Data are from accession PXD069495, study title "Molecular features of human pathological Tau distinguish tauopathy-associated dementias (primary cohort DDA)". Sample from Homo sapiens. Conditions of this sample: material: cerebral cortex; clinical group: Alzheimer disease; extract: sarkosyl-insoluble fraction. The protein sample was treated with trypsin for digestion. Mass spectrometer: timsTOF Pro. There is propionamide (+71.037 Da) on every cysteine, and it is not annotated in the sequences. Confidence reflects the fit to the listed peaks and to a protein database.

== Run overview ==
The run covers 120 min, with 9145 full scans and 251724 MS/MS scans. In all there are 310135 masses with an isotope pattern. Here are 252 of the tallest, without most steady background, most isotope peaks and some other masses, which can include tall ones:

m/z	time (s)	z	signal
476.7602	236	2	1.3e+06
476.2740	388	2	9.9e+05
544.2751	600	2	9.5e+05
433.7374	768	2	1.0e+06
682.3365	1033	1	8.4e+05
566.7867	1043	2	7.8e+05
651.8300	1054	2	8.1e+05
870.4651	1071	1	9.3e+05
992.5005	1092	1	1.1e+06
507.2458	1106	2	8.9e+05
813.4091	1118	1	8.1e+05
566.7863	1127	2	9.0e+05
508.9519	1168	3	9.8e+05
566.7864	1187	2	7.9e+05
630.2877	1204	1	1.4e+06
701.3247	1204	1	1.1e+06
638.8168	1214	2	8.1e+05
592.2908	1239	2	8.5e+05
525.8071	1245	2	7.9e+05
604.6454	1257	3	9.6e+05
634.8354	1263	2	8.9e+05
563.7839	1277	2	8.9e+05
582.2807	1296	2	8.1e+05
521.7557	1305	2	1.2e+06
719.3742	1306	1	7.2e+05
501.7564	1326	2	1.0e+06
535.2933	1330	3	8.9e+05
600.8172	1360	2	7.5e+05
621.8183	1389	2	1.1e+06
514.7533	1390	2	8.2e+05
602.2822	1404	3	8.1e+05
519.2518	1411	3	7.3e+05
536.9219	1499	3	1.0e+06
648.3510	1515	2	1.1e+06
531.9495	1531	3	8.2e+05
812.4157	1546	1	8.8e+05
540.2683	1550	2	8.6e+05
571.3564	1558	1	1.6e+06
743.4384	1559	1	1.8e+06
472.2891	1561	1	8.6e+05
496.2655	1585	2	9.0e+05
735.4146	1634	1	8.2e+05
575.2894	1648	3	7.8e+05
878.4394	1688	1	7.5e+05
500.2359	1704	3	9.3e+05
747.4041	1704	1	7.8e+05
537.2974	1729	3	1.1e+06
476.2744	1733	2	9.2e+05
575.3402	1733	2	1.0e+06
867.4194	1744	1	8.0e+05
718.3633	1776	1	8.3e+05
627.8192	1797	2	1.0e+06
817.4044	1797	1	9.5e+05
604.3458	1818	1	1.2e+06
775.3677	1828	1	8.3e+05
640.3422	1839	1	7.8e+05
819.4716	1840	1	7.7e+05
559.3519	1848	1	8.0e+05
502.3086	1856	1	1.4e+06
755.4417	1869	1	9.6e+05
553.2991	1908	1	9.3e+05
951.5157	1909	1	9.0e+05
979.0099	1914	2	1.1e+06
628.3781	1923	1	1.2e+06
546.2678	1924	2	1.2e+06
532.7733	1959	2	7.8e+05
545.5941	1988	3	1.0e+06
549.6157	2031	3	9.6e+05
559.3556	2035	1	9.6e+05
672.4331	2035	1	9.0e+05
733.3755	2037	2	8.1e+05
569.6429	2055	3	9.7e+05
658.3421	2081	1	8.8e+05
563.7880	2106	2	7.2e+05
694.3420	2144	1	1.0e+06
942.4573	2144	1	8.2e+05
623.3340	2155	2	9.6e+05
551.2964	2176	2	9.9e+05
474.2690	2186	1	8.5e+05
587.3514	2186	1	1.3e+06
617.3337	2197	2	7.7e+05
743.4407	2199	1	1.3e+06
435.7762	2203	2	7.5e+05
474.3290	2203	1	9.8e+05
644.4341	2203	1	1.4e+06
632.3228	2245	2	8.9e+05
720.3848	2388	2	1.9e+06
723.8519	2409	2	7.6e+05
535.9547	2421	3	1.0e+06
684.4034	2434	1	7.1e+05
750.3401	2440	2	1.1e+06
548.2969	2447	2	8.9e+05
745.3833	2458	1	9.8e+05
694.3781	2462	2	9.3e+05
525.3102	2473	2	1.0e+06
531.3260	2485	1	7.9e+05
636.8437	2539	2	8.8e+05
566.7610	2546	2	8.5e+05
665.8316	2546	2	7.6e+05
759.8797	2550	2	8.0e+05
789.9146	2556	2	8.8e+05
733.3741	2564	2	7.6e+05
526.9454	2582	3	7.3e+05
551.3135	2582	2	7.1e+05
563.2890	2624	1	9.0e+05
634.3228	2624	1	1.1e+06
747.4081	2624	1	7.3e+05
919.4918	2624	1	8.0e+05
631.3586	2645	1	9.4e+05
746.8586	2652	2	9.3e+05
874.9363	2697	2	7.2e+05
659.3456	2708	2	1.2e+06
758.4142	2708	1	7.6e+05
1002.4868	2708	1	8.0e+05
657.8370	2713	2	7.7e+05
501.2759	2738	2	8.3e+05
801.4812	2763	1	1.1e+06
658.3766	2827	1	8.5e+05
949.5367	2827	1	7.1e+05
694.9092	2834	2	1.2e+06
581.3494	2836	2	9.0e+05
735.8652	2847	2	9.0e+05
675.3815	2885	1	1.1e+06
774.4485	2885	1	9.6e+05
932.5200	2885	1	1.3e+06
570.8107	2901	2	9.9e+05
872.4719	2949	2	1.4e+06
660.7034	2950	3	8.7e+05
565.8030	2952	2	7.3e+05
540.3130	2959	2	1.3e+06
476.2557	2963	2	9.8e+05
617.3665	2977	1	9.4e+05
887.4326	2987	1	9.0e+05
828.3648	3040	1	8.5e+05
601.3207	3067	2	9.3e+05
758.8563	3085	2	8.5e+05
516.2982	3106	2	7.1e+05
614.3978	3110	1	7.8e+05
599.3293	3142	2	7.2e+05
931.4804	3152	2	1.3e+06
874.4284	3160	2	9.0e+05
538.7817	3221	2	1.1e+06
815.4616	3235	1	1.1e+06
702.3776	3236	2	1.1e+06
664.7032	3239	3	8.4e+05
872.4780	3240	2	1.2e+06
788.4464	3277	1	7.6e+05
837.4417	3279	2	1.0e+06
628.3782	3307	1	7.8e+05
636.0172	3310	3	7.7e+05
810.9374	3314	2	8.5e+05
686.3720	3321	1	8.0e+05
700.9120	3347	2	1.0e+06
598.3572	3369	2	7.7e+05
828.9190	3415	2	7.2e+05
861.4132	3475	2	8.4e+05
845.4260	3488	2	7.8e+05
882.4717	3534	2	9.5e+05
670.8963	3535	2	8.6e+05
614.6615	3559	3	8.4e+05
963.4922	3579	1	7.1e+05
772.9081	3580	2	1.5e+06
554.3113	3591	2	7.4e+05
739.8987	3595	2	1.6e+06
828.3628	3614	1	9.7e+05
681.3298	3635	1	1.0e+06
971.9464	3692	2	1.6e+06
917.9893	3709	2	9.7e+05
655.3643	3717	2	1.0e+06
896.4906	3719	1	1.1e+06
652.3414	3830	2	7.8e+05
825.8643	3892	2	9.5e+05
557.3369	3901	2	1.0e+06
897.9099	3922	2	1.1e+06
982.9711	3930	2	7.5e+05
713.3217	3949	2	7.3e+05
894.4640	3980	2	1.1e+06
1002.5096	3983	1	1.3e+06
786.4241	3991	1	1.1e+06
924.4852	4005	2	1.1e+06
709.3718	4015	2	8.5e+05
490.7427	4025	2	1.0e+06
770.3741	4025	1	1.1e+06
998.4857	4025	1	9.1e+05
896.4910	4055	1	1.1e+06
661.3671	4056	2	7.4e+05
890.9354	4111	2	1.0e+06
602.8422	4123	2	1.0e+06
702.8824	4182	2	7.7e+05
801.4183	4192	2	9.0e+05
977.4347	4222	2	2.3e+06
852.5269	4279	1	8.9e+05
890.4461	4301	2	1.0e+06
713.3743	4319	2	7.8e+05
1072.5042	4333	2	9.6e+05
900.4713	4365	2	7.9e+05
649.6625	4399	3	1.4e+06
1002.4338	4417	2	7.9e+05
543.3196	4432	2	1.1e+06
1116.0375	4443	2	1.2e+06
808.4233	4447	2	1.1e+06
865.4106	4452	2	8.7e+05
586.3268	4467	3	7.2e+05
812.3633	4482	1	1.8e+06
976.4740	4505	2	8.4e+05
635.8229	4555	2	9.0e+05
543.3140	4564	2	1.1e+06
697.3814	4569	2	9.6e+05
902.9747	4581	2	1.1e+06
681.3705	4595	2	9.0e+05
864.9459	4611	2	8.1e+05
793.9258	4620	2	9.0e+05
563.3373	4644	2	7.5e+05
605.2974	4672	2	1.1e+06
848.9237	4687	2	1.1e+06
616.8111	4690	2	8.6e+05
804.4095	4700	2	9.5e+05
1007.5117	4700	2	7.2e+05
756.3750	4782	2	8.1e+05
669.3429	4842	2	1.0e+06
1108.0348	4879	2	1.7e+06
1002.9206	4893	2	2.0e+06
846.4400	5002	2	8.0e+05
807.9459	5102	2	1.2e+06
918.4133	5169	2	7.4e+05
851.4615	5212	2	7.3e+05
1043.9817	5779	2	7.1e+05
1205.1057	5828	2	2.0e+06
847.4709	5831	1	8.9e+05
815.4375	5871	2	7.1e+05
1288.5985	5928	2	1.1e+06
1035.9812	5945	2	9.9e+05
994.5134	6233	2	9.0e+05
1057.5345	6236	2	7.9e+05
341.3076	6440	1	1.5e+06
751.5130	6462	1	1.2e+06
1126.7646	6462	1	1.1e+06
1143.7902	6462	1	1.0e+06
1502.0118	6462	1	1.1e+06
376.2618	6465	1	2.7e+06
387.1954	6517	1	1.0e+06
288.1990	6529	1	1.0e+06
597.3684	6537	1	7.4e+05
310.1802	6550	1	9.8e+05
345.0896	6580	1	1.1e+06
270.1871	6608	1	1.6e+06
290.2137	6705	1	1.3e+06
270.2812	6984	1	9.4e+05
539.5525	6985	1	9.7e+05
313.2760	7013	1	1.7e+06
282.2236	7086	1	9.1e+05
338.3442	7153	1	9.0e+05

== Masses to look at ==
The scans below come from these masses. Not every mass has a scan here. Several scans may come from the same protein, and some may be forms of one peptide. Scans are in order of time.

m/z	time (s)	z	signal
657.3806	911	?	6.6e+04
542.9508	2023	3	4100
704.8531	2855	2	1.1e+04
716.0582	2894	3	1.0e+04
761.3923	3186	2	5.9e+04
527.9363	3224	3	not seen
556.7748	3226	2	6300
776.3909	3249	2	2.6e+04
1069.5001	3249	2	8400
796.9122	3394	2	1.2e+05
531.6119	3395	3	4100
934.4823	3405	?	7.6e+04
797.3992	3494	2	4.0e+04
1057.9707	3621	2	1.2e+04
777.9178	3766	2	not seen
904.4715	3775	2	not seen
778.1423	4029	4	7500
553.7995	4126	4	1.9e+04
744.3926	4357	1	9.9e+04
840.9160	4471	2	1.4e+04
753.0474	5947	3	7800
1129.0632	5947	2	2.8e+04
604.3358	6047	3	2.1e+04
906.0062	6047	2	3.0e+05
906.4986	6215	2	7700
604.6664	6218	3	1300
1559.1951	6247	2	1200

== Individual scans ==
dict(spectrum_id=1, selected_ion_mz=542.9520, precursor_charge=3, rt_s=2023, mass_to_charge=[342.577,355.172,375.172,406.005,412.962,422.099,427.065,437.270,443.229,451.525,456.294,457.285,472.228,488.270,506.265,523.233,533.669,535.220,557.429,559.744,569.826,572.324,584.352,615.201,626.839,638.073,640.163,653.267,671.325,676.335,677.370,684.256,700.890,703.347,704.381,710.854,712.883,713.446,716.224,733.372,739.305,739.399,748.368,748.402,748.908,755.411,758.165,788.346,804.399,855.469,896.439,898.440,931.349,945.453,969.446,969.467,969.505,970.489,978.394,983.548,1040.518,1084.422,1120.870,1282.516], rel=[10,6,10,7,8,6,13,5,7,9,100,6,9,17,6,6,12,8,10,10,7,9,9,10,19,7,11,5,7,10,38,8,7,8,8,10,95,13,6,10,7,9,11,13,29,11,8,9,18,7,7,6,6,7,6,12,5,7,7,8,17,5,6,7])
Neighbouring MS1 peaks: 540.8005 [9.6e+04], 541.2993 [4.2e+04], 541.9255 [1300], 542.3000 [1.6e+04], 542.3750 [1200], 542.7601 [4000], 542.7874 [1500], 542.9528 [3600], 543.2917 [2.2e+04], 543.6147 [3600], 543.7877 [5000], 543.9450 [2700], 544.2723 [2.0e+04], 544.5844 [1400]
ID: MAATNRPNSIDPALR (99%)
From: Transitional endoplasmic reticulum ATPase (VCP, P55072)
Identified fragments: 456.294 y(4)+ | 569.826 y(10)++ | 626.839 y(11)++ | 677.370 y(12)++ | 712.883 y(13)++ | 748.402 y(14)++ | 375.172 b(4)+ | 472.228 b(9)++ | 704.381 y(13)-NH3++ | 739.399 y(14)-H2O++

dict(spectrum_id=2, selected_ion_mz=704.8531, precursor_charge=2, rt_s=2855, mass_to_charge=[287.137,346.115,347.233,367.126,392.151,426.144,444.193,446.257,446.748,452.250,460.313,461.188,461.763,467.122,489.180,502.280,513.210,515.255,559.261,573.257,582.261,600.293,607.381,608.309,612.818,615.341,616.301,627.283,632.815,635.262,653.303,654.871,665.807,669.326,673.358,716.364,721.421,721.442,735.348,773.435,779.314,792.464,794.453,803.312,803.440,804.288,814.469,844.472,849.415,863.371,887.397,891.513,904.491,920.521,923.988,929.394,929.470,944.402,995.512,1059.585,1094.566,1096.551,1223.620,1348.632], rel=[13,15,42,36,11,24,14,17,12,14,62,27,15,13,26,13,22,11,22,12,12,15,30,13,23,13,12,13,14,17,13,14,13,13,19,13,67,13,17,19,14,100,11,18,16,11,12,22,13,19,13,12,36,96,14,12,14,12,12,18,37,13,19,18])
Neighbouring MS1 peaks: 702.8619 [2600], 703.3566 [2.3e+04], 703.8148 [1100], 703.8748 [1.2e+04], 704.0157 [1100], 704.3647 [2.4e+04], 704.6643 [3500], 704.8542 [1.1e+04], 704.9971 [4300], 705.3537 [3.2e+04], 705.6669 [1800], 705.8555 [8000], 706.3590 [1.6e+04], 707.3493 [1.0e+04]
ID: ANECQANFISIK (99%)
From: Transitional endoplasmic reticulum ATPase (VCP, P55072)
Identified fragments: 347.233 y(3)+ | 460.313 y(4)+ | 607.381 y(5)+ | 721.421 y(6)+ | 792.464 y(7)+ | 920.521 y(8)+ | 1094.566 y(9)+ | 1223.620 y(10)+ | 669.326 y(11)++ | 489.180 b(4)+ | 452.250 y(8)-NH3++ | 287.137 a(3)+

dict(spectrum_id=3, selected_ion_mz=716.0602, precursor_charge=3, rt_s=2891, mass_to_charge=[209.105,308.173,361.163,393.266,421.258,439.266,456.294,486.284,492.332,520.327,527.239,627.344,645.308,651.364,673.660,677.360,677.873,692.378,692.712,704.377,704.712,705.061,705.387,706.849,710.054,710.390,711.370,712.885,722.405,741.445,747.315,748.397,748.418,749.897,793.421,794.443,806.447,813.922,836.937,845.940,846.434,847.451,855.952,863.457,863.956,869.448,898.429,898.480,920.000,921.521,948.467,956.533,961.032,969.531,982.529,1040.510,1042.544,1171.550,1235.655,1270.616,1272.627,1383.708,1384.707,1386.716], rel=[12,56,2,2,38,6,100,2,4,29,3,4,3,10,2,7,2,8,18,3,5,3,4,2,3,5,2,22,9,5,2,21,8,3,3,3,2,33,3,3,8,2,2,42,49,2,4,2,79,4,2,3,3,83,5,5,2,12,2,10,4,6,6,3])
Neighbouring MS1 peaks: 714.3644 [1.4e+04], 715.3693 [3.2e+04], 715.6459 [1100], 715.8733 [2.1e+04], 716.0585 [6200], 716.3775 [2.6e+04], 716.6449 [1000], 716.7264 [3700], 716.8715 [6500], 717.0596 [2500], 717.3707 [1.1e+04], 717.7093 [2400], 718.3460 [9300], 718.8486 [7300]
Compared with scan 1, the neutral mass is about 519.32 Da heavier. Shared peaks include scan 1's y(4)+, y(12)++, y(13)++ and y(14)++.
ID: AHVIVMAATNRPNSIDPALR (90%)
From: Transitional endoplasmic reticulum ATPase (VCP, P55072)
Identified fragments: 456.294 y(4)+ | 982.529 y(9)+ | 677.360 y(12)++ | 712.885 y(13)++ | 748.397 y(14)++ | 813.922 y(15)++ | 863.457 y(16)++ | 920.000 y(17)++ | 969.531 y(18)++ | 692.378 y(19)+++ | 209.105 b(2)+ | 308.173 b(3)+ | 421.258 b(4)+ | 520.327 b(5)+ | 651.364 b(6)+ | 722.405 b(7)+ | 845.940 b(16)++ | 439.266 y(4)-NH3+ | 1235.655 y(11)-NH3+ | 704.377 y(13)-NH3++ | 961.032 y(18)-NH3++ | 836.937 b(16)-H2O++ | 492.332 a(5)+ | 710.054 p-H2O+++ | 710.390 p-NH3+++ | 692.712 y(19)+++ isotope | 863.956 y(16)++ isotope

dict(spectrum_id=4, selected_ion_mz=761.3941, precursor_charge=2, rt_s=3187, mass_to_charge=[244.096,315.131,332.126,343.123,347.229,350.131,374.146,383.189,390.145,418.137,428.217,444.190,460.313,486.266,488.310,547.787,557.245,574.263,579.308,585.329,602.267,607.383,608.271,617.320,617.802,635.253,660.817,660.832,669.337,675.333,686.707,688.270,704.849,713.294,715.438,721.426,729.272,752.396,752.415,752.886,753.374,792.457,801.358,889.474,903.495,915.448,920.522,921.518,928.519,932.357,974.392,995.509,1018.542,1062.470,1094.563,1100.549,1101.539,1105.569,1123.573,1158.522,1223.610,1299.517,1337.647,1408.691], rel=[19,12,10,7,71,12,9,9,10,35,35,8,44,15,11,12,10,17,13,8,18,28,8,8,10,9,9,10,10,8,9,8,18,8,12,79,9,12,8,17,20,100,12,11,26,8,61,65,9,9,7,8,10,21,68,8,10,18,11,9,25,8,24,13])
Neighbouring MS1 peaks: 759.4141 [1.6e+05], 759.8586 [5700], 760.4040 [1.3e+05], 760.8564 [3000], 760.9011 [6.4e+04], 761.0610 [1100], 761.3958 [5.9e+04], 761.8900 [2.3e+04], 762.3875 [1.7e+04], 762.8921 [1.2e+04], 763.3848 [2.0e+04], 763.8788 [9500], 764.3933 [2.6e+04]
Relative to scan 2, the neutral mass is about 113.08 Da heavier. Shared peaks include that scan's y(4)+, y(5)+, y(6)+, y(7)+, y(8)+, y(9)+, y(10)+ and y(11)++. Moved by the same mass: scan 2's b(4)+ to 602.267 (b(5)+ here).
ID: IANECQANFISIK (99%)
From: Transitional endoplasmic reticulum ATPase (VCP, P55072)
Identified fragments: 347.229 y(3)+ | 460.313 y(4)+ | 607.383 y(5)+ | 721.426 y(6)+ | 792.457 y(7)+ | 920.522 y(8)+ | 1094.563 y(9)+ | 547.787 y(9)++ | 1223.610 y(10)+ | 1337.647 y(11)+ | 669.337 y(11)++ | 1408.691 y(12)+ | 704.849 y(12)++ | 428.217 b(4)+ | 602.267 b(5)+ | 801.358 b(7)+ | 1062.470 b(9)+ | 903.495 y(8)-NH3+ | 660.817 y(11)-NH3++ | 713.294 b(6)-NH3+ | 1158.522 b(10)-NH3+ | 574.263 a(5)+ | 315.131 int ANE | 418.137 int NEC | 921.518 y(8)+ isotope

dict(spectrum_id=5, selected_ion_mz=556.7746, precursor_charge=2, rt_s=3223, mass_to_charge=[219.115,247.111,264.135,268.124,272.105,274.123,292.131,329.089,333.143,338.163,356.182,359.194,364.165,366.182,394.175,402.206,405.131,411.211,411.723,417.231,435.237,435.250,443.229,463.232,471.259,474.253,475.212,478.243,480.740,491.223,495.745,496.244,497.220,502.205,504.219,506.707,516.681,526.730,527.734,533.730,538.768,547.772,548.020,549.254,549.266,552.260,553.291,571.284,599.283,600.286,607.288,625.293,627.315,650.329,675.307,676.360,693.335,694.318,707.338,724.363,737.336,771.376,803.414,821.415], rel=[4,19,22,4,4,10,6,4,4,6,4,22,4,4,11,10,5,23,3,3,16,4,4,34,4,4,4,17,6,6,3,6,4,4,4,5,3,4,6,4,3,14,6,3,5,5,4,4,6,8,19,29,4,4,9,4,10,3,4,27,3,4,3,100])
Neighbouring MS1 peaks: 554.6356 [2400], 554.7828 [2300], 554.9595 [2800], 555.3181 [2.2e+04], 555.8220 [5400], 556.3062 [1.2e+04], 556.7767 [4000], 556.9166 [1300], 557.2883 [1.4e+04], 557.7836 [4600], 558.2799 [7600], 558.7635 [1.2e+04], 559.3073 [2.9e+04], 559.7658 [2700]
ID: QYPVEHPDK (99%)
From: Transitional endoplasmic reticulum ATPase (VCP, P55072)
Identified fragments: 359.194 y(3)+ | 496.244 y(4)+ | 625.293 y(5)+ | 724.363 y(6)+ | 821.415 y(7)+ | 411.211 y(7)++ | 292.131 b(2)+ | 478.243 y(4)-H2O+ | 607.288 y(5)-H2O+ | 707.338 y(6)-NH3+ | 803.414 y(7)-H2O+ | 402.206 y(7)-H2O++ | 274.123 b(2)-H2O+ | 599.283 b(5)-H2O+ | 737.336 b(6)-NH3+ | 475.212 b(8)-NH3++ | 264.135 a(2)+ | 547.772 p-H2O++ | 463.232 int PVEH | 675.307 int PVEHPD

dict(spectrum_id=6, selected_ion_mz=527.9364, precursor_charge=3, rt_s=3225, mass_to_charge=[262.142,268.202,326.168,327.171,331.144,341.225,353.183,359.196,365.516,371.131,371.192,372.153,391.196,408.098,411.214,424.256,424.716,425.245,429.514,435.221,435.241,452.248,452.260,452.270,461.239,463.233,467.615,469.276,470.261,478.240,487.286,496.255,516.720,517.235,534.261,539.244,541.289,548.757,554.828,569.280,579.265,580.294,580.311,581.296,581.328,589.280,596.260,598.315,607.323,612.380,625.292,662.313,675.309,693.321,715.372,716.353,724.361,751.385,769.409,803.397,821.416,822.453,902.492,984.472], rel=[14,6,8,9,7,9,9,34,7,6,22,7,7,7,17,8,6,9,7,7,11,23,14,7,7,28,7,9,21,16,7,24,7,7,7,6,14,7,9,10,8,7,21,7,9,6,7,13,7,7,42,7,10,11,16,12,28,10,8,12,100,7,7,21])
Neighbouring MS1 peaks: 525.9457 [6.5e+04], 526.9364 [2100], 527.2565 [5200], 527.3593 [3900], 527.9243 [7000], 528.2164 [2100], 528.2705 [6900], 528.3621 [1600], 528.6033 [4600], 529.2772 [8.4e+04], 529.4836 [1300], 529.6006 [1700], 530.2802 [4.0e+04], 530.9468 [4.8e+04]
Compared with scan 5, the neutral mass is about 469.25 Da heavier. Shared peaks include that scan's y(3)+, y(4)+, y(5)+, y(6)+, y(7)+ and y(7)++.
ID: QELVQYPVEHPDK (99%)
From: Transitional endoplasmic reticulum ATPase (VCP, P55072)
Identified fragments: 262.142 y(2)+ | 359.196 y(3)+ | 496.255 y(4)+ | 625.292 y(5)+ | 724.361 y(6)+ | 821.416 y(7)+ | 411.214 y(7)++ | 984.472 y(8)+ | 371.192 b(3)+ | 470.261 b(4)+ | 598.315 b(5)+ | 478.240 y(4)-H2O+ | 803.397 y(7)-H2O+ | 353.183 b(3)-H2O+ | 452.248 b(4)-H2O+ | 580.311 b(5)-H2O+ | 581.296 b(5)-NH3+ | 391.196 int VQY | 463.233 int PVEH | 675.309 int PVEHPD

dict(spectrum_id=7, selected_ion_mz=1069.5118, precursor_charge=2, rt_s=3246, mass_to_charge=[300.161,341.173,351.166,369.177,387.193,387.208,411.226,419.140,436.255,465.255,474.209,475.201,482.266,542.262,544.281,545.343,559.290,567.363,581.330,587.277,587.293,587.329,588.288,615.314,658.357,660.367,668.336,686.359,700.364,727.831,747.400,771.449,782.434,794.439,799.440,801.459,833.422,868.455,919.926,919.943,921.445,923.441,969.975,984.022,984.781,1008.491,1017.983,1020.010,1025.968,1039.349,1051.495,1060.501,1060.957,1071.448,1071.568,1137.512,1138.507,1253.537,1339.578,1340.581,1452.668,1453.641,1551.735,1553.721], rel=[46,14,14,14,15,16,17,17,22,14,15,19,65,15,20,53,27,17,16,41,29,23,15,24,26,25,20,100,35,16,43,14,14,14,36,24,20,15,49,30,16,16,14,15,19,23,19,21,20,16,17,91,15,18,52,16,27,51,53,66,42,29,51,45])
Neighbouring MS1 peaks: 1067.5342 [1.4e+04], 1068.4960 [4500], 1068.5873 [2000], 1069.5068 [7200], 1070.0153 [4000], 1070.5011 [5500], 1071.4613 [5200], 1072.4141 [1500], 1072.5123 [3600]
ID: EAVCIVLSDDTCSDEKIR (99%)
From: Transitional endoplasmic reticulum ATPase (VCP, P55072)
Identified fragments: 545.343 y(4)+ | 660.367 y(5)+ | 747.400 y(6)+ | 921.445 y(7)+ | 1137.512 y(9)+ | 1339.578 y(11)+ | 1452.668 y(12)+ | 1551.735 y(13)+ | 919.943 y(15)++ | 300.161 b(3)+ | 474.209 b(4)+ | 587.293 b(5)+ | 686.359 b(6)+ | 799.440 b(7)+ | 668.336 b(6)-H2O+ | 868.455 b(8)-H2O+ | 559.290 a(5)+ | 658.357 a(6)+ | 771.449 a(7)+ | 1060.501 p-H2O++ | 387.208 int VCI | 419.140 int SDDT | 1340.581 y(11)+ isotope

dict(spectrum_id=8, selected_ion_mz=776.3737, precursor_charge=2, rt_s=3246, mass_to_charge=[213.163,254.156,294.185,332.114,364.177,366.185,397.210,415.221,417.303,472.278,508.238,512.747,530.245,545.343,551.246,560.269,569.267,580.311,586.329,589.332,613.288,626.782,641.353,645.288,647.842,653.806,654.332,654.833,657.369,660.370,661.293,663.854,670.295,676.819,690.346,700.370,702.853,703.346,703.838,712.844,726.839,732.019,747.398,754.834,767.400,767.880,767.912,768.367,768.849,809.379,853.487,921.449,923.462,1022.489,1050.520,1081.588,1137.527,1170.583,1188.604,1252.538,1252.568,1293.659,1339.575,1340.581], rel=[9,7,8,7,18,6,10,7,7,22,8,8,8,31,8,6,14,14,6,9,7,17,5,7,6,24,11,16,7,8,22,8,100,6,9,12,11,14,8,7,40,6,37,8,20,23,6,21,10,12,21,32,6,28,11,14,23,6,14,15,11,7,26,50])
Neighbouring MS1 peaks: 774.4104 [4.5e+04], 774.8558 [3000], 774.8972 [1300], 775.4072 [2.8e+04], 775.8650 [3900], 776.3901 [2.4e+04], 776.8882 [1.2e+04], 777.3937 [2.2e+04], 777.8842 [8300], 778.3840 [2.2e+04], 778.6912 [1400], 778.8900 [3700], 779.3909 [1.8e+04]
Relative to scan 7, the neutral mass is about 586.28 Da lighter. The two peak together, so the shorter may have broken off the longer in the ion source. Shared peaks include that scan's y(4)+, y(5)+, y(6)+, y(7)+, y(9)+ and y(11)+. Shifted by that mass: scan 7's b(7)+ to 213.163 (b(2)+ here).
ID: VLSDDTCSDEKIR (99%)
From: Transitional endoplasmic reticulum ATPase (VCP, P55072)
Identified fragments: 545.343 y(4)+ | 660.370 y(5)+ | 747.398 y(6)+ | 921.449 y(7)+ | 1022.489 y(8)+ | 1137.527 y(9)+ | 569.267 y(9)++ | 1252.538 y(10)+ | 626.782 y(10)++ | 1339.575 y(11)+ | 670.295 y(11)++ | 726.839 y(12)++ | 213.163 b(2)+ | 415.221 b(4)+ | 530.245 b(5)+ | 560.269 y(9)-H2O++ | 661.293 y(11)-H2O++ | 397.210 b(4)-H2O+ | 613.288 b(6)-H2O+

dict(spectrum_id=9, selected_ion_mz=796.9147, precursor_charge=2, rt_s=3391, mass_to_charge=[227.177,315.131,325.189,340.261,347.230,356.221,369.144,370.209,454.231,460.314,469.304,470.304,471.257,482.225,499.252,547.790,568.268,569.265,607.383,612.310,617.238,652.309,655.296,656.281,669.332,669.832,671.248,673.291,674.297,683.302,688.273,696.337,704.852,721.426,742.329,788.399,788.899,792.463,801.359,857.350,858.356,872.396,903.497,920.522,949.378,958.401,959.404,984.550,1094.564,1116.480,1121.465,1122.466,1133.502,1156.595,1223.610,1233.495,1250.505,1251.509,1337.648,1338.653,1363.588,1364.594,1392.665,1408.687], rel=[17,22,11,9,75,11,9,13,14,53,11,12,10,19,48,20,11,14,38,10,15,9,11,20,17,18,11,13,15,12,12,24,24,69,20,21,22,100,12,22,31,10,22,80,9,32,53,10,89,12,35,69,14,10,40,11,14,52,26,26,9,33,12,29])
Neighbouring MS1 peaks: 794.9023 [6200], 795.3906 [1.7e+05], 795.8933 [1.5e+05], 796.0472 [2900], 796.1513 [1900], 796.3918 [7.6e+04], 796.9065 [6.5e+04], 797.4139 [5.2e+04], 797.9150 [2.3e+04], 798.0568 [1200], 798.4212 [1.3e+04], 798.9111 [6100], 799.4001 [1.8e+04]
Against scan 4, this peptide measures about 71.04 Da heavier. The peaks in common include scan 4's y(8)+, y(9)+, y(9)++, y(10)+, y(11)+, y(11)++, y(12)+ and y(12)++. Shifted by that mass: scan 4's b(4)+ to 499.252 (b(5)+ here), b(7)+ to 872.396 (b(8)+ here), b(9)+ to 1133.502 (b(10)+ here).
ID: AIANECQANFISIK (99%)
From: Transitional endoplasmic reticulum ATPase (VCP, P55072)
Identified fragments: 347.230 y(3)+ | 460.314 y(4)+ | 607.383 y(5)+ | 721.426 y(6)+ | 792.463 y(7)+ | 920.522 y(8)+ | 1094.564 y(9)+ | 547.790 y(9)++ | 1223.610 y(10)+ | 612.310 y(10)++ | 1337.648 y(11)+ | 669.332 y(11)++ | 1408.687 y(12)+ | 704.852 y(12)++ | 370.209 b(4)+ | 499.252 b(5)+ | 801.359 b(7)+ | 872.396 b(8)+ | 1133.502 b(10)+ | 903.497 y(8)-NH3+ | 696.337 y(12)-NH3++ | 482.225 b(5)-NH3+ | 1116.480 b(10)-NH3+ | 471.257 a(5)+ | 788.399 p-NH3++ | 315.131 int ANE | 669.832 y(11)++ isotope | 788.899 p-NH3++ isotope | 1338.653 y(11)+ isotope
Probable second peptide in the scan: LLLEYTDSSYEEK, charge 2, m/z 795.39; its peaks: 227.177 b(2)+ | 340.261 b(3)+ | 469.304 b(4)+ | 655.296 y(5)+ | 742.329 y(6)+ | 857.350 y(7)+ | 958.401 y(8)+ | 1121.465 y(9)+ | 1250.505 y(10)+ | 1363.588 y(11)+

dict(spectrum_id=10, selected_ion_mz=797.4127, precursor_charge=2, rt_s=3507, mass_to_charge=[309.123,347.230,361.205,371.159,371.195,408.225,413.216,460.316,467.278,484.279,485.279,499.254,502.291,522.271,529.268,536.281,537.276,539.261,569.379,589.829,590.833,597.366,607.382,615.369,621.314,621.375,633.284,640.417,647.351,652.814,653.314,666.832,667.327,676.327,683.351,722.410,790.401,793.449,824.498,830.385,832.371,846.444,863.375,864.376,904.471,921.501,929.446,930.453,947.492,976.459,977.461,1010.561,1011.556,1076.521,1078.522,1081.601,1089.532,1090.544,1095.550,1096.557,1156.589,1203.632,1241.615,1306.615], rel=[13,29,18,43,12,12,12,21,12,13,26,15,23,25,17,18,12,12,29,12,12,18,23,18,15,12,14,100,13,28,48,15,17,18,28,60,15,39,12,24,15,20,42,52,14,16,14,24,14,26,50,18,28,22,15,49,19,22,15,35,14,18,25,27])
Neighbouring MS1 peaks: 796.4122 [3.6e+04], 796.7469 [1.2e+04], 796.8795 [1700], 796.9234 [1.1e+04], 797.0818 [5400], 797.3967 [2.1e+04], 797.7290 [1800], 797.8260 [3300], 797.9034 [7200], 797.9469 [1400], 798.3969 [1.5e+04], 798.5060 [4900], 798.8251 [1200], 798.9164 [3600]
Against scan 9, the neutral mass is about 1.00 Da heavier. The peaks in common include scan 9's b(5)+, y(3)+, y(4)+ and y(5)+. Moved by the same mass: that scan's y(6)+ to 722.410, y(7)+ to 793.449, y(8)+ to 921.501, y(9)+ to 1095.550.
ID: AIANECQAN[+0.9840]FISIK (90%)
From: Transitional endoplasmic reticulum ATPase (VCP, P55072)
Identified fragments: 347.230 y(3)+ | 460.316 y(4)+ | 607.382 y(5)+ | 722.410 y(6)+ | 793.449 y(7)+ | 921.501 y(8)+ | 1095.550 y(9)+ | 499.254 b(5)+ | 904.471 y(8)-NH3+ | 1078.522 y(9)-NH3+

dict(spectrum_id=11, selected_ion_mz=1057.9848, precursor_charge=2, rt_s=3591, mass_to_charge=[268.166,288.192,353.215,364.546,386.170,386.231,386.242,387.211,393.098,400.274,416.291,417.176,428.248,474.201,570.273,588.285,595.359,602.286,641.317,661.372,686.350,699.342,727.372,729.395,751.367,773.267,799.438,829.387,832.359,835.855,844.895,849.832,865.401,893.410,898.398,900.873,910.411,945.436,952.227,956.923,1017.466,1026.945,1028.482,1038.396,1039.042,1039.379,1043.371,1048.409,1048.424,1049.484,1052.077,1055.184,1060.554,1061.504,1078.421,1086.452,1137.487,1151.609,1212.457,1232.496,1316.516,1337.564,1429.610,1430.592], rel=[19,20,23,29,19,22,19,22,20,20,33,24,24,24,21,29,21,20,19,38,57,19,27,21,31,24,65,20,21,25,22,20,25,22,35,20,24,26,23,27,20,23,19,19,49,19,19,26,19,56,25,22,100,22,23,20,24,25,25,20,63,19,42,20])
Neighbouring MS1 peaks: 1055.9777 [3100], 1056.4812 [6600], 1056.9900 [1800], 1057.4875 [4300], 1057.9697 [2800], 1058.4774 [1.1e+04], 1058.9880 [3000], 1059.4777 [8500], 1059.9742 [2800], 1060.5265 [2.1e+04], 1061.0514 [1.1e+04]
ID: no confident match

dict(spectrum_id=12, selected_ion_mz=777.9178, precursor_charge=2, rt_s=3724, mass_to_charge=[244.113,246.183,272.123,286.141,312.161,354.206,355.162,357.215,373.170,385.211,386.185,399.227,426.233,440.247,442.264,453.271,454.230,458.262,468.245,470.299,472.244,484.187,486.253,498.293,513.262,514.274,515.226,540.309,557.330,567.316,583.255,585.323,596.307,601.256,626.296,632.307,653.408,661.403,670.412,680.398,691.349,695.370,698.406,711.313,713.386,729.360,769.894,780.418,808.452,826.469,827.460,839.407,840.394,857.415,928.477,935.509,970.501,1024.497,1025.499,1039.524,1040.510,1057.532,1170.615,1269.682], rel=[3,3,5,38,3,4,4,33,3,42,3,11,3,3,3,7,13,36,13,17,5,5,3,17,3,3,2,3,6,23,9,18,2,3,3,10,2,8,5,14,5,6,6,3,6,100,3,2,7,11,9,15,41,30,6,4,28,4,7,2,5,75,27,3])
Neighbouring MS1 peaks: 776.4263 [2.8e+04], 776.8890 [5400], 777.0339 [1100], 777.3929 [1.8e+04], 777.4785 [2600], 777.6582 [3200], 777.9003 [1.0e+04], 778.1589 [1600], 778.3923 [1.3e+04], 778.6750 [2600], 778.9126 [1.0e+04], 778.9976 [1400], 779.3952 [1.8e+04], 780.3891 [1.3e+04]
ID: LGDVISIQPCPDVK (99%)
From: Transitional endoplasmic reticulum ATPase (VCP, P55072)
Identified fragments: 246.183 y(2)+ | 458.262 y(4)+ | 632.307 y(5)+ | 729.360 y(6)+ | 857.415 y(7)+ | 970.501 y(8)+ | 1057.532 y(9)+ | 1170.615 y(10)+ | 1269.682 y(11)+ | 286.141 b(3)+ | 385.211 b(4)+ | 498.293 b(5)+ | 585.323 b(6)+ | 698.406 b(7)+ | 826.469 b(8)+ | 440.247 y(4)-H2O+ | 839.407 y(7)-H2O+ | 840.394 y(7)-NH3+ | 1039.524 y(9)-H2O+ | 1040.510 y(9)-NH3+ | 567.316 b(6)-H2O+ | 680.398 b(7)-H2O+ | 808.452 b(8)-H2O+ | 357.215 a(4)+ | 470.299 a(5)+ | 557.330 a(6)+ | 670.412 a(7)+ | 272.123 int GDV | 426.233 int SIQP | 442.264 int ISIQ | 484.187 int PCPD | 583.255 int PCPDV

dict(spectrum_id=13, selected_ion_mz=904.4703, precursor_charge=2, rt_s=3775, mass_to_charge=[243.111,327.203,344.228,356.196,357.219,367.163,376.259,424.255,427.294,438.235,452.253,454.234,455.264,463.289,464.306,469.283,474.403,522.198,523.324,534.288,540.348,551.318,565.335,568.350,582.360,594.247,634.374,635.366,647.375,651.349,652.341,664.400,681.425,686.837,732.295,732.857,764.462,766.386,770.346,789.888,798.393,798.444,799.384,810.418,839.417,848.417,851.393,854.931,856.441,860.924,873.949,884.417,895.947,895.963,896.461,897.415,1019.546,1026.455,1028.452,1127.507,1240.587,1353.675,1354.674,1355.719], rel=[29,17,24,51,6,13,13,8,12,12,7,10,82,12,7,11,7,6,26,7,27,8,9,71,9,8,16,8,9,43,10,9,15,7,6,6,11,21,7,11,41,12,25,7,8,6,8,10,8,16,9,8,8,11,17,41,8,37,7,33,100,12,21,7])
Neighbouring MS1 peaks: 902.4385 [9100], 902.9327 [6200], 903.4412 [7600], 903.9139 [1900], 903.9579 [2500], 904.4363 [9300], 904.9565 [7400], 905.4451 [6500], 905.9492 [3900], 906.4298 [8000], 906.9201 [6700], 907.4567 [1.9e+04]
ID: VINQILTEMDGMSTKK (99%)
From: Transitional endoplasmic reticulum ATPase (VCP, P55072)
Identified fragments: 376.259 y(3)+ | 463.289 y(4)+ | 651.349 y(6)+ | 766.386 y(7)+ | 897.415 y(8)+ | 1026.455 y(9)+ | 1127.507 y(10)+ | 1240.587 y(11)+ | 1353.675 y(12)+ | 798.393 y(14)++ | 854.931 y(15)++ | 327.203 b(3)+ | 455.264 b(4)+ | 568.350 b(5)+ | 681.425 b(6)+ | 732.857 y(13)-NH3++ | 789.888 y(14)-NH3++ | 438.235 b(4)-NH3+ | 551.318 b(5)-NH3+ | 664.400 b(6)-NH3+ | 764.462 b(7)-H2O+ | 540.348 a(5)+ | 895.947 p-NH3++ | 243.111 int NQ | 356.196 int INQ

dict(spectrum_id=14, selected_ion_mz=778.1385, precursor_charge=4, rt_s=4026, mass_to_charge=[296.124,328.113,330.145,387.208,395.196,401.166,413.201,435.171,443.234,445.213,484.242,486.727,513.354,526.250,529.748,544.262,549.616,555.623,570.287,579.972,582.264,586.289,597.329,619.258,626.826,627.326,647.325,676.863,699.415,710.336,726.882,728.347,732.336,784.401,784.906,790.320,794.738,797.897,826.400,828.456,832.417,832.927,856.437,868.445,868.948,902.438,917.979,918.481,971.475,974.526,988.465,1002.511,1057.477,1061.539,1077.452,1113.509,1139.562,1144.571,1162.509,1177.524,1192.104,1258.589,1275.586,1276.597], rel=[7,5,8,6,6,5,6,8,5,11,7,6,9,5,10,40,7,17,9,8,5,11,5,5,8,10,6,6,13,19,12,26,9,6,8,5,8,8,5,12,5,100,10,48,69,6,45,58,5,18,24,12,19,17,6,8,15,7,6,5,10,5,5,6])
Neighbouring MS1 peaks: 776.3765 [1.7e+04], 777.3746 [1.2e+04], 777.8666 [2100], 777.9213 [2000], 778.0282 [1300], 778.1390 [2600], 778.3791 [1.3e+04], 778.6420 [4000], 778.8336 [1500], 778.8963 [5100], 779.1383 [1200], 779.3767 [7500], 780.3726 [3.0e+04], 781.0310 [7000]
ID: VVETDPSPYCIVAPDTVIHCEGEPIKR (99%)
From: Transitional endoplasmic reticulum ATPase (VCP, P55072)
Identified fragments: 513.354 y(4)+ | 699.415 y(6)+ | 828.456 y(7)+ | 1002.511 y(8)+ | 1139.562 y(9)+ | 570.287 y(9)++ | 626.826 y(10)++ | 726.882 y(12)++ | 784.401 y(13)++ | 832.927 y(14)++ | 555.623 y(14)+++ | 868.445 y(15)++ | 917.979 y(16)++ | 974.526 y(17)++ | 1061.539 y(18)++ | 794.738 y(20)+++ | 544.262 b(5)+ | 728.347 b(7)+ | 988.465 b(9)+ | 1162.509 b(10)+ | 1275.586 b(11)+ | 526.250 b(5)-H2O+ | 710.336 b(7)-H2O+ | 387.208 int CIV | 401.166 int TDPS | 413.201 int PDTV | 435.171 int PYC | 619.258 int PSPYC | 647.325 int PYCIV | 732.336 int PSPYCI | 627.326 y(10)++ isotope | 784.906 y(13)++ isotope | 868.948 y(15)++ isotope | 918.481 y(16)++ isotope | 1276.597 b(11)+ isotope

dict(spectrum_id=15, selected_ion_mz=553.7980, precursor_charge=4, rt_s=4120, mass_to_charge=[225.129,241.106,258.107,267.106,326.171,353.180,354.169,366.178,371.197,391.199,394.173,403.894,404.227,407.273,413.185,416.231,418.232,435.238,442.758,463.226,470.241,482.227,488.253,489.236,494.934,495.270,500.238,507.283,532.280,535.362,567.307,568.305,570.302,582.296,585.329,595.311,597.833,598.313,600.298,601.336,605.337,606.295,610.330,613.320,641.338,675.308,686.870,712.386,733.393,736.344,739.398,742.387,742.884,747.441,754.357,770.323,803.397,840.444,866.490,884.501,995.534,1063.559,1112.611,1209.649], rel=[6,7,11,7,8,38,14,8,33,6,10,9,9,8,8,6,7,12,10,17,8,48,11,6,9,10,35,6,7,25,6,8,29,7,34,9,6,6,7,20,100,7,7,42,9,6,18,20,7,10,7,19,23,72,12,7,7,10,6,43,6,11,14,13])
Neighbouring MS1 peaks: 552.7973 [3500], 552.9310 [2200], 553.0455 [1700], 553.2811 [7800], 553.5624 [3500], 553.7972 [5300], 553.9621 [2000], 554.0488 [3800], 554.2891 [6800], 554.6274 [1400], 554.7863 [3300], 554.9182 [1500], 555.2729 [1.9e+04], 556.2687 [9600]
ID: ELQELVQYPVEHPDKFLK (99%)
From: Transitional endoplasmic reticulum ATPase (VCP, P55072)
Identified fragments: 407.273 y(3)+ | 535.362 y(4)+ | 747.441 y(6)+ | 884.501 y(7)+ | 442.758 y(7)++ | 507.283 y(8)++ | 1112.611 y(9)+ | 1209.649 y(10)+ | 605.337 y(10)++ | 403.894 y(10)+++ | 686.870 y(11)++ | 371.197 b(3)+ | 500.238 b(4)+ | 613.320 b(5)+ | 712.386 b(6)+ | 840.444 b(7)+ | 866.490 y(7)-H2O+ | 995.534 y(8)-H2O+ | 742.387 y(12)-NH3++ | 353.180 b(3)-H2O+ | 354.169 b(3)-NH3+ | 482.227 b(4)-H2O+ | 595.311 b(5)-H2O+ | 585.329 a(5)+ | 326.171 int PVE | 366.178 int VEH | 391.199 int VQY | 488.253 int VQYP | 489.236 int YPVE | 601.336 int PDKFL | 675.308 int PVEHPD | 404.227 y(10)+++ isotope | 742.884 y(12)-NH3++ isotope

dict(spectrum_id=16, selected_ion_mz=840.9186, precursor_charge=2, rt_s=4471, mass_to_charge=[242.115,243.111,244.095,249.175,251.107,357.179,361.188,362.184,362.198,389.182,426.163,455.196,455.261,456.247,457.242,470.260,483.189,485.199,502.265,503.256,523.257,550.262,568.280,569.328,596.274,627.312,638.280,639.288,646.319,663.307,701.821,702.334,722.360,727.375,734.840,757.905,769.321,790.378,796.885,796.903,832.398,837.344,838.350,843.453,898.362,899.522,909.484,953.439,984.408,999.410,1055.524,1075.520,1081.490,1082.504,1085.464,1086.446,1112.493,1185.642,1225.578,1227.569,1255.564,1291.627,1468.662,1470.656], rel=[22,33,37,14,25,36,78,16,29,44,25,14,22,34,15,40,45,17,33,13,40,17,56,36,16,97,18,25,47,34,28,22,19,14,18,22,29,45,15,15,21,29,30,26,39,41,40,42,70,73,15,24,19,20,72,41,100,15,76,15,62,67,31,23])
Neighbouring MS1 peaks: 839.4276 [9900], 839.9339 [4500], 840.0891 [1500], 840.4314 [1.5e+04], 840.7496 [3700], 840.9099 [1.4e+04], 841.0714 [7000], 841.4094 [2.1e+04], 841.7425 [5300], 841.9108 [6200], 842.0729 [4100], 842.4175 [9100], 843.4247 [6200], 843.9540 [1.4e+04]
ID: VIN[+0.9840]QILTEMDGMSTK (80%); or VINQ[+0.9840]ILTEMDGMSTK (20%)
From: Transitional endoplasmic reticulum ATPase (VCP, P55072)
Identified fragments, taking the likeliest candidate: 523.257 y(5)+ | 638.280 y(6)+ | 769.321 y(7)+ | 898.362 y(8)+ | 999.410 y(9)+ | 1112.493 y(10)+ | 1225.578 y(11)+ | 1468.662 y(13)+ | 734.840 y(13)++ | 456.247 b(4)+ | 569.328 b(5)+ | 832.398 p-NH3++ | 357.179 int IN[+0.9840]Q | 470.260 int IN[+0.9840]QI

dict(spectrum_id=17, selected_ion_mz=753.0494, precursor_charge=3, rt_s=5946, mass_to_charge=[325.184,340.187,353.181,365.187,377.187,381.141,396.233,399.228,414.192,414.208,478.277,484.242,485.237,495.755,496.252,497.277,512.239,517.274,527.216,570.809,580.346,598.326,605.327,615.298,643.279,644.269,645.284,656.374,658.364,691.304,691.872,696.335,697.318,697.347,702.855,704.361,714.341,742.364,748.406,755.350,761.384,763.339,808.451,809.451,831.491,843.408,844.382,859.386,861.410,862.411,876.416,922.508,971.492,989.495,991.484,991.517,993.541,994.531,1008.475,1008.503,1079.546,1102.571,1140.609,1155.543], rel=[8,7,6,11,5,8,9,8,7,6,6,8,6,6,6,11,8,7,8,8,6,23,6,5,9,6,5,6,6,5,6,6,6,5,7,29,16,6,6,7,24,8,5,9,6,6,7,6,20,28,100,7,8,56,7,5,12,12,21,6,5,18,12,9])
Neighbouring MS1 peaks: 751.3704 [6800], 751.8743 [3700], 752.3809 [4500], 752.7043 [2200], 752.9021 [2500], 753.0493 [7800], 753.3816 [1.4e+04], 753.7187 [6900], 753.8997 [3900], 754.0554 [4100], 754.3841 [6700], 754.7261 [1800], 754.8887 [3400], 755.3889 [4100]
ID: AVANETGAFFFLIN[+0.9840]GPEIMSK (99%)
From: Transitional endoplasmic reticulum ATPase (VCP, P55072)
Identified fragments: 365.187 y(3)+ | 478.277 y(4)+ | 704.361 y(6)+ | 761.384 y(7)+ | 876.416 y(8)+ | 989.495 y(9)+ | 1102.571 y(10)+ | 1008.503 y(18)++ | 485.237 b(5)+ | 714.341 b(8)+ | 861.410 b(9)+ | 1008.475 b(10)+ | 1155.543 b(11)+ | 859.386 y(8)-NH3+ | 971.492 y(9)-H2O+ | 696.335 b(8)-H2O+ | 697.318 b(8)-NH3+ | 843.408 b(9)-H2O+ | 844.382 b(9)-NH3+ | 340.187 int PEI

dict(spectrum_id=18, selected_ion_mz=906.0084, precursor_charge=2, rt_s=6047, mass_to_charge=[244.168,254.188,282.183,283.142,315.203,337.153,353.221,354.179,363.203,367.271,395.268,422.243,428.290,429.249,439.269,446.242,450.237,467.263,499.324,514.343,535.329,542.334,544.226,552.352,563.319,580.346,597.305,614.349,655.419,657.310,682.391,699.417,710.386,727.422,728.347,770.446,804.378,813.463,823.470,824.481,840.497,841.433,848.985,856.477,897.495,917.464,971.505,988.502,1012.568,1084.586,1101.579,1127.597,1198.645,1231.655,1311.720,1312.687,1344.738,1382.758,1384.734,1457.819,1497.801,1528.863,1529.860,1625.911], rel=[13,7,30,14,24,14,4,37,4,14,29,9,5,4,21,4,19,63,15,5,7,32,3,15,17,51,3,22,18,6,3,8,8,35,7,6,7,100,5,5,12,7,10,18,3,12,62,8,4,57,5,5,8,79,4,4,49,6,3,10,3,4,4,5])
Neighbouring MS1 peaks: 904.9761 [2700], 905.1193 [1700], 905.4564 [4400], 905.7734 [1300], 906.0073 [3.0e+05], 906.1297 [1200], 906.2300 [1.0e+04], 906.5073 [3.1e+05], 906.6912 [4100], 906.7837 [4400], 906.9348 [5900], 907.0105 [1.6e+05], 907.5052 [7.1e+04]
ID: NAPAIIFIDELDAIAPK (99%)
From: Transitional endoplasmic reticulum ATPase (VCP, P55072)
Identified fragments: 244.168 y(2)+ | 315.203 y(3)+ | 428.290 y(4)+ | 499.324 y(5)+ | 614.349 y(6)+ | 856.477 y(8)+ | 971.505 y(9)+ | 1231.655 y(11)+ | 1344.738 y(12)+ | 1457.819 y(13)+ | 1528.863 y(14)+ | 1625.911 y(15)+ | 813.463 y(15)++ | 848.985 y(16)++ | 283.142 b(3)+ | 354.179 b(4)+ | 467.263 b(5)+ | 580.346 b(6)+ | 727.422 b(7)+ | 840.497 b(8)+ | 1084.586 b(10)+ | 1312.687 b(12)+ | 337.153 b(4)-NH3+ | 450.237 b(5)-NH3+ | 563.319 b(6)-NH3+ | 710.386 b(7)-NH3+ | 823.470 b(8)-NH3+ | 439.269 a(5)+ | 552.352 a(6)+ | 699.417 a(7)+ | 897.495 p-NH3++ | 282.183 int PAI | 353.221 int APAI | 395.268 int PAII | 542.334 int PAIIF | 655.419 int PAIIFI | 1529.860 y(14)+ isotope

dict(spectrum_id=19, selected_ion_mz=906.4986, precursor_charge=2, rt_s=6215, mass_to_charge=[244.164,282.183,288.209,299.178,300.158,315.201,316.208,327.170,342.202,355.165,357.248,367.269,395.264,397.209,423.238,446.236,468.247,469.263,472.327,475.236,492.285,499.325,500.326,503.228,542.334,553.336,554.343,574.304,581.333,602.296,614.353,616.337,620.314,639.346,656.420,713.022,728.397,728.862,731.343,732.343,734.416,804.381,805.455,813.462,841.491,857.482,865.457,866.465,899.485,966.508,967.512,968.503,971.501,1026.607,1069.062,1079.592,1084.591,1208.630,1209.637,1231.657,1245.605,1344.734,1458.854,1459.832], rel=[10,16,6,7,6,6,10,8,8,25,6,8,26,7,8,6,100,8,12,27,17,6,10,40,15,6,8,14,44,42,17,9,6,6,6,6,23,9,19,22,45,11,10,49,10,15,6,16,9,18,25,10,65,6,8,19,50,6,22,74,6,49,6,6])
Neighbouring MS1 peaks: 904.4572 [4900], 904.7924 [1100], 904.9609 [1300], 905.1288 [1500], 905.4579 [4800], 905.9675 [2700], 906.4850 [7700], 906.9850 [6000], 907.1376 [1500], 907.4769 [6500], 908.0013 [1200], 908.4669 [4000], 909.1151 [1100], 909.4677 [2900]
Compared with scan 18, the neutral mass is about 0.98 Da heavier. Shared peaks include scan 18's y(2)+, y(3)+, y(5)+, y(6)+, y(9)+, y(11)+, y(12)+ and y(15)++. Moved by the same mass: scan 18's b(4)+ to 355.165, b(5)+ to 468.247, b(6)+ to 581.333, b(7)+ to 728.397, b(8)+ to 841.491.
ID: N[+0.9840]APAIIFIDELDAIAPK (98%)
From: Transitional endoplasmic reticulum ATPase (VCP, P55072)
Identified fragments: 244.164 y(2)+ | 315.201 y(3)+ | 499.325 y(5)+ | 614.353 y(6)+ | 971.501 y(9)+ | 1084.591 y(10)+ | 1231.657 y(11)+ | 616.337 y(11)++ | 1344.734 y(12)+ | 813.462 y(15)++ | 355.165 b(4)+ | 468.247 b(5)+ | 581.333 b(6)+ | 728.397 b(7)+ | 841.491 b(8)+ | 553.336 a(6)+ | 282.183 int PAI | 300.158 int LDA | 395.264 int PAII | 542.334 int PAIIF

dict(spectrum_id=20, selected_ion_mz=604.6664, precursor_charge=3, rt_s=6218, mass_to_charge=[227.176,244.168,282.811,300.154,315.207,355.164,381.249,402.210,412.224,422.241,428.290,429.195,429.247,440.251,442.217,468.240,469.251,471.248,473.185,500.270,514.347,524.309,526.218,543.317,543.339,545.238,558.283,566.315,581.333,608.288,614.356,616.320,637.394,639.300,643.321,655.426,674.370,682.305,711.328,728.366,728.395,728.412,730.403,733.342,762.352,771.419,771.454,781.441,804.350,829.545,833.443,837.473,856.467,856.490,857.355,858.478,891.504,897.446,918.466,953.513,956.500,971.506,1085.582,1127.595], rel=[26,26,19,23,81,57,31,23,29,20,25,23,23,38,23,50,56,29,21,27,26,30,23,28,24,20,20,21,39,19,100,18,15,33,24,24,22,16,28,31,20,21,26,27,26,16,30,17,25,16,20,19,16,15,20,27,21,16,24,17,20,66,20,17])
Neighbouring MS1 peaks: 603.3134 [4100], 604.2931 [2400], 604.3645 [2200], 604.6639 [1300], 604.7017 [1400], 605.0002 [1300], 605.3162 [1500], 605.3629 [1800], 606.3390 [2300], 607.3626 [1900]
Same neutral mass as scan 19, in a different charge state and at about the same time. Shared peaks include that scan's b(4)+, b(5)+, b(6)+, b(7)+, y(2)+, y(3)+, y(6)+ and y(9)+.
ID: N[+0.9840]APAIIFIDELDAIAPK (95%)
From: Transitional endoplasmic reticulum ATPase (VCP, P55072)
Identified fragments: 244.168 y(2)+ | 315.207 y(3)+ | 428.290 y(4)+ | 614.356 y(6)+ | 856.467 y(8)+ | 971.506 y(9)+ | 616.320 y(11)++ | 355.164 b(4)+ | 468.240 b(5)+ | 581.333 b(6)+ | 728.395 b(7)+ | 956.500 b(9)+ | 953.513 y(9)-H2O+ | 440.251 a(5)+ | 300.154 int LDA | 471.248 int IDEL

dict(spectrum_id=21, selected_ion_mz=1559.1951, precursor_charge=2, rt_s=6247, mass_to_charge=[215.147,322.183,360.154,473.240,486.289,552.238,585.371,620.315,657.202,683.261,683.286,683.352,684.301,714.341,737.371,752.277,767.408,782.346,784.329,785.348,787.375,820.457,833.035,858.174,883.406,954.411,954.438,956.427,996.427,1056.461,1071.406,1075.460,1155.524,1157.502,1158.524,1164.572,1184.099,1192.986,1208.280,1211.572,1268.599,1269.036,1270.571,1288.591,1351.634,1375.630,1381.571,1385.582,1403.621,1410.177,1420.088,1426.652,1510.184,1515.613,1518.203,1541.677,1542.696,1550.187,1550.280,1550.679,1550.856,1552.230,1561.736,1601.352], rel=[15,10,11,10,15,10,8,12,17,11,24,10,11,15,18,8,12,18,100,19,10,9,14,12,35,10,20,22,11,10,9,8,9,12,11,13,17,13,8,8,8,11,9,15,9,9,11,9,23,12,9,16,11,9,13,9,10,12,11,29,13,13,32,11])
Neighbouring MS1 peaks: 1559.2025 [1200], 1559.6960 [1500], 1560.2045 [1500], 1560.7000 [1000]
ID: MDLIDLEDETIDAEVM[+15.9949]NSLAVTMDDFR (90%)
From: Transitional endoplasmic reticulum ATPase (VCP, P55072)
Identified fragments: 322.183 y(2)+ | 552.238 y(4)+ | 683.286 y(5)+ | 784.329 y(6)+ | 883.406 y(7)+ | 954.438 y(8)+ | 1268.599 y(11)+ | 360.154 b(3)+ | 473.240 b(4)+ | 1288.591 b(11)+ | 1403.621 b(12)+ | 1351.634 y(12)-CH4SO+ | 683.352 b(6)-H2O+ | 1056.461 b(9)-H2O+ | 1157.502 b(10)-H2O+ | 1270.571 b(11)-H2O+ | 1375.630 a(12)+ | 1550.187 p-H2O++ | 1550.679 p-NH3++

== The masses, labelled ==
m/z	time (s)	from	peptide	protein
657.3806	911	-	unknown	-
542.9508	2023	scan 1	MAATNRPNSIDPALR	VCP
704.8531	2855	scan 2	ANECQANFISIK	VCP
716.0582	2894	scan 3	AHVIVMAATNRPNSIDPALR	VCP
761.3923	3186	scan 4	IANECQANFISIK	VCP
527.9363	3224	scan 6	QELVQYPVEHPDK	VCP
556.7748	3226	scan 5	QYPVEHPDK	VCP
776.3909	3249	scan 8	VLSDDTCSDEKIR	VCP
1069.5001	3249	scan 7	EAVCIVLSDDTCSDEKIR	VCP
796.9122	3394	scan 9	AIANECQANFISIK	VCP
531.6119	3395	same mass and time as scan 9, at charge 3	AIANECQANFISIK	VCP
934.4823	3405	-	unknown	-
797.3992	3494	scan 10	AIANECQAN[+0.9840]FISIK	VCP
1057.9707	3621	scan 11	unknown	-
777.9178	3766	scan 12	LGDVISIQPCPDVK	VCP
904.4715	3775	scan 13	VINQILTEMDGMSTKK	VCP
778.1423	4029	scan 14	VVETDPSPYCIVAPDTVIHCEGEPIKR	VCP
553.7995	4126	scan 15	ELQELVQYPVEHPDKFLK	VCP
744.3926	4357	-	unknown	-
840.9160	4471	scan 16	VIN[+0.9840]QILTEMDGMSTK (site uncertain)	VCP
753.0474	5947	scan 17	AVANETGAFFFLIN[+0.9840]GPEIMSK	VCP
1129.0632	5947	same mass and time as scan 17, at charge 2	AVANETGAFFFLIN[+0.9840]GPEIMSK	VCP
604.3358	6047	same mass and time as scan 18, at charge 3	NAPAIIFIDELDAIAPK	VCP
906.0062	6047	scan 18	NAPAIIFIDELDAIAPK	VCP
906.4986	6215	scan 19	N[+0.9840]APAIIFIDELDAIAPK	VCP
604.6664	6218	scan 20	N[+0.9840]APAIIFIDELDAIAPK	VCP
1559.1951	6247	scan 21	MDLIDLEDETIDAEVM[+15.9949]NSLAVTMDDFR	VCP

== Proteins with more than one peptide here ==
- Scans 1, 2, 3, 4, 5, 6, 7, 8, 9, 10, 12, 13, 14, 15, 16, 17, 18, 19, 20 and 21: 17 peptides of Transitional endoplasmic reticulum ATPase (VCP, P55072). These scans cover residues 66-83, 96-109, 165-191, 257-277, 296-312, 339-358, 427-453, 488-505, 530-543 and 600-615 of its 806 residues.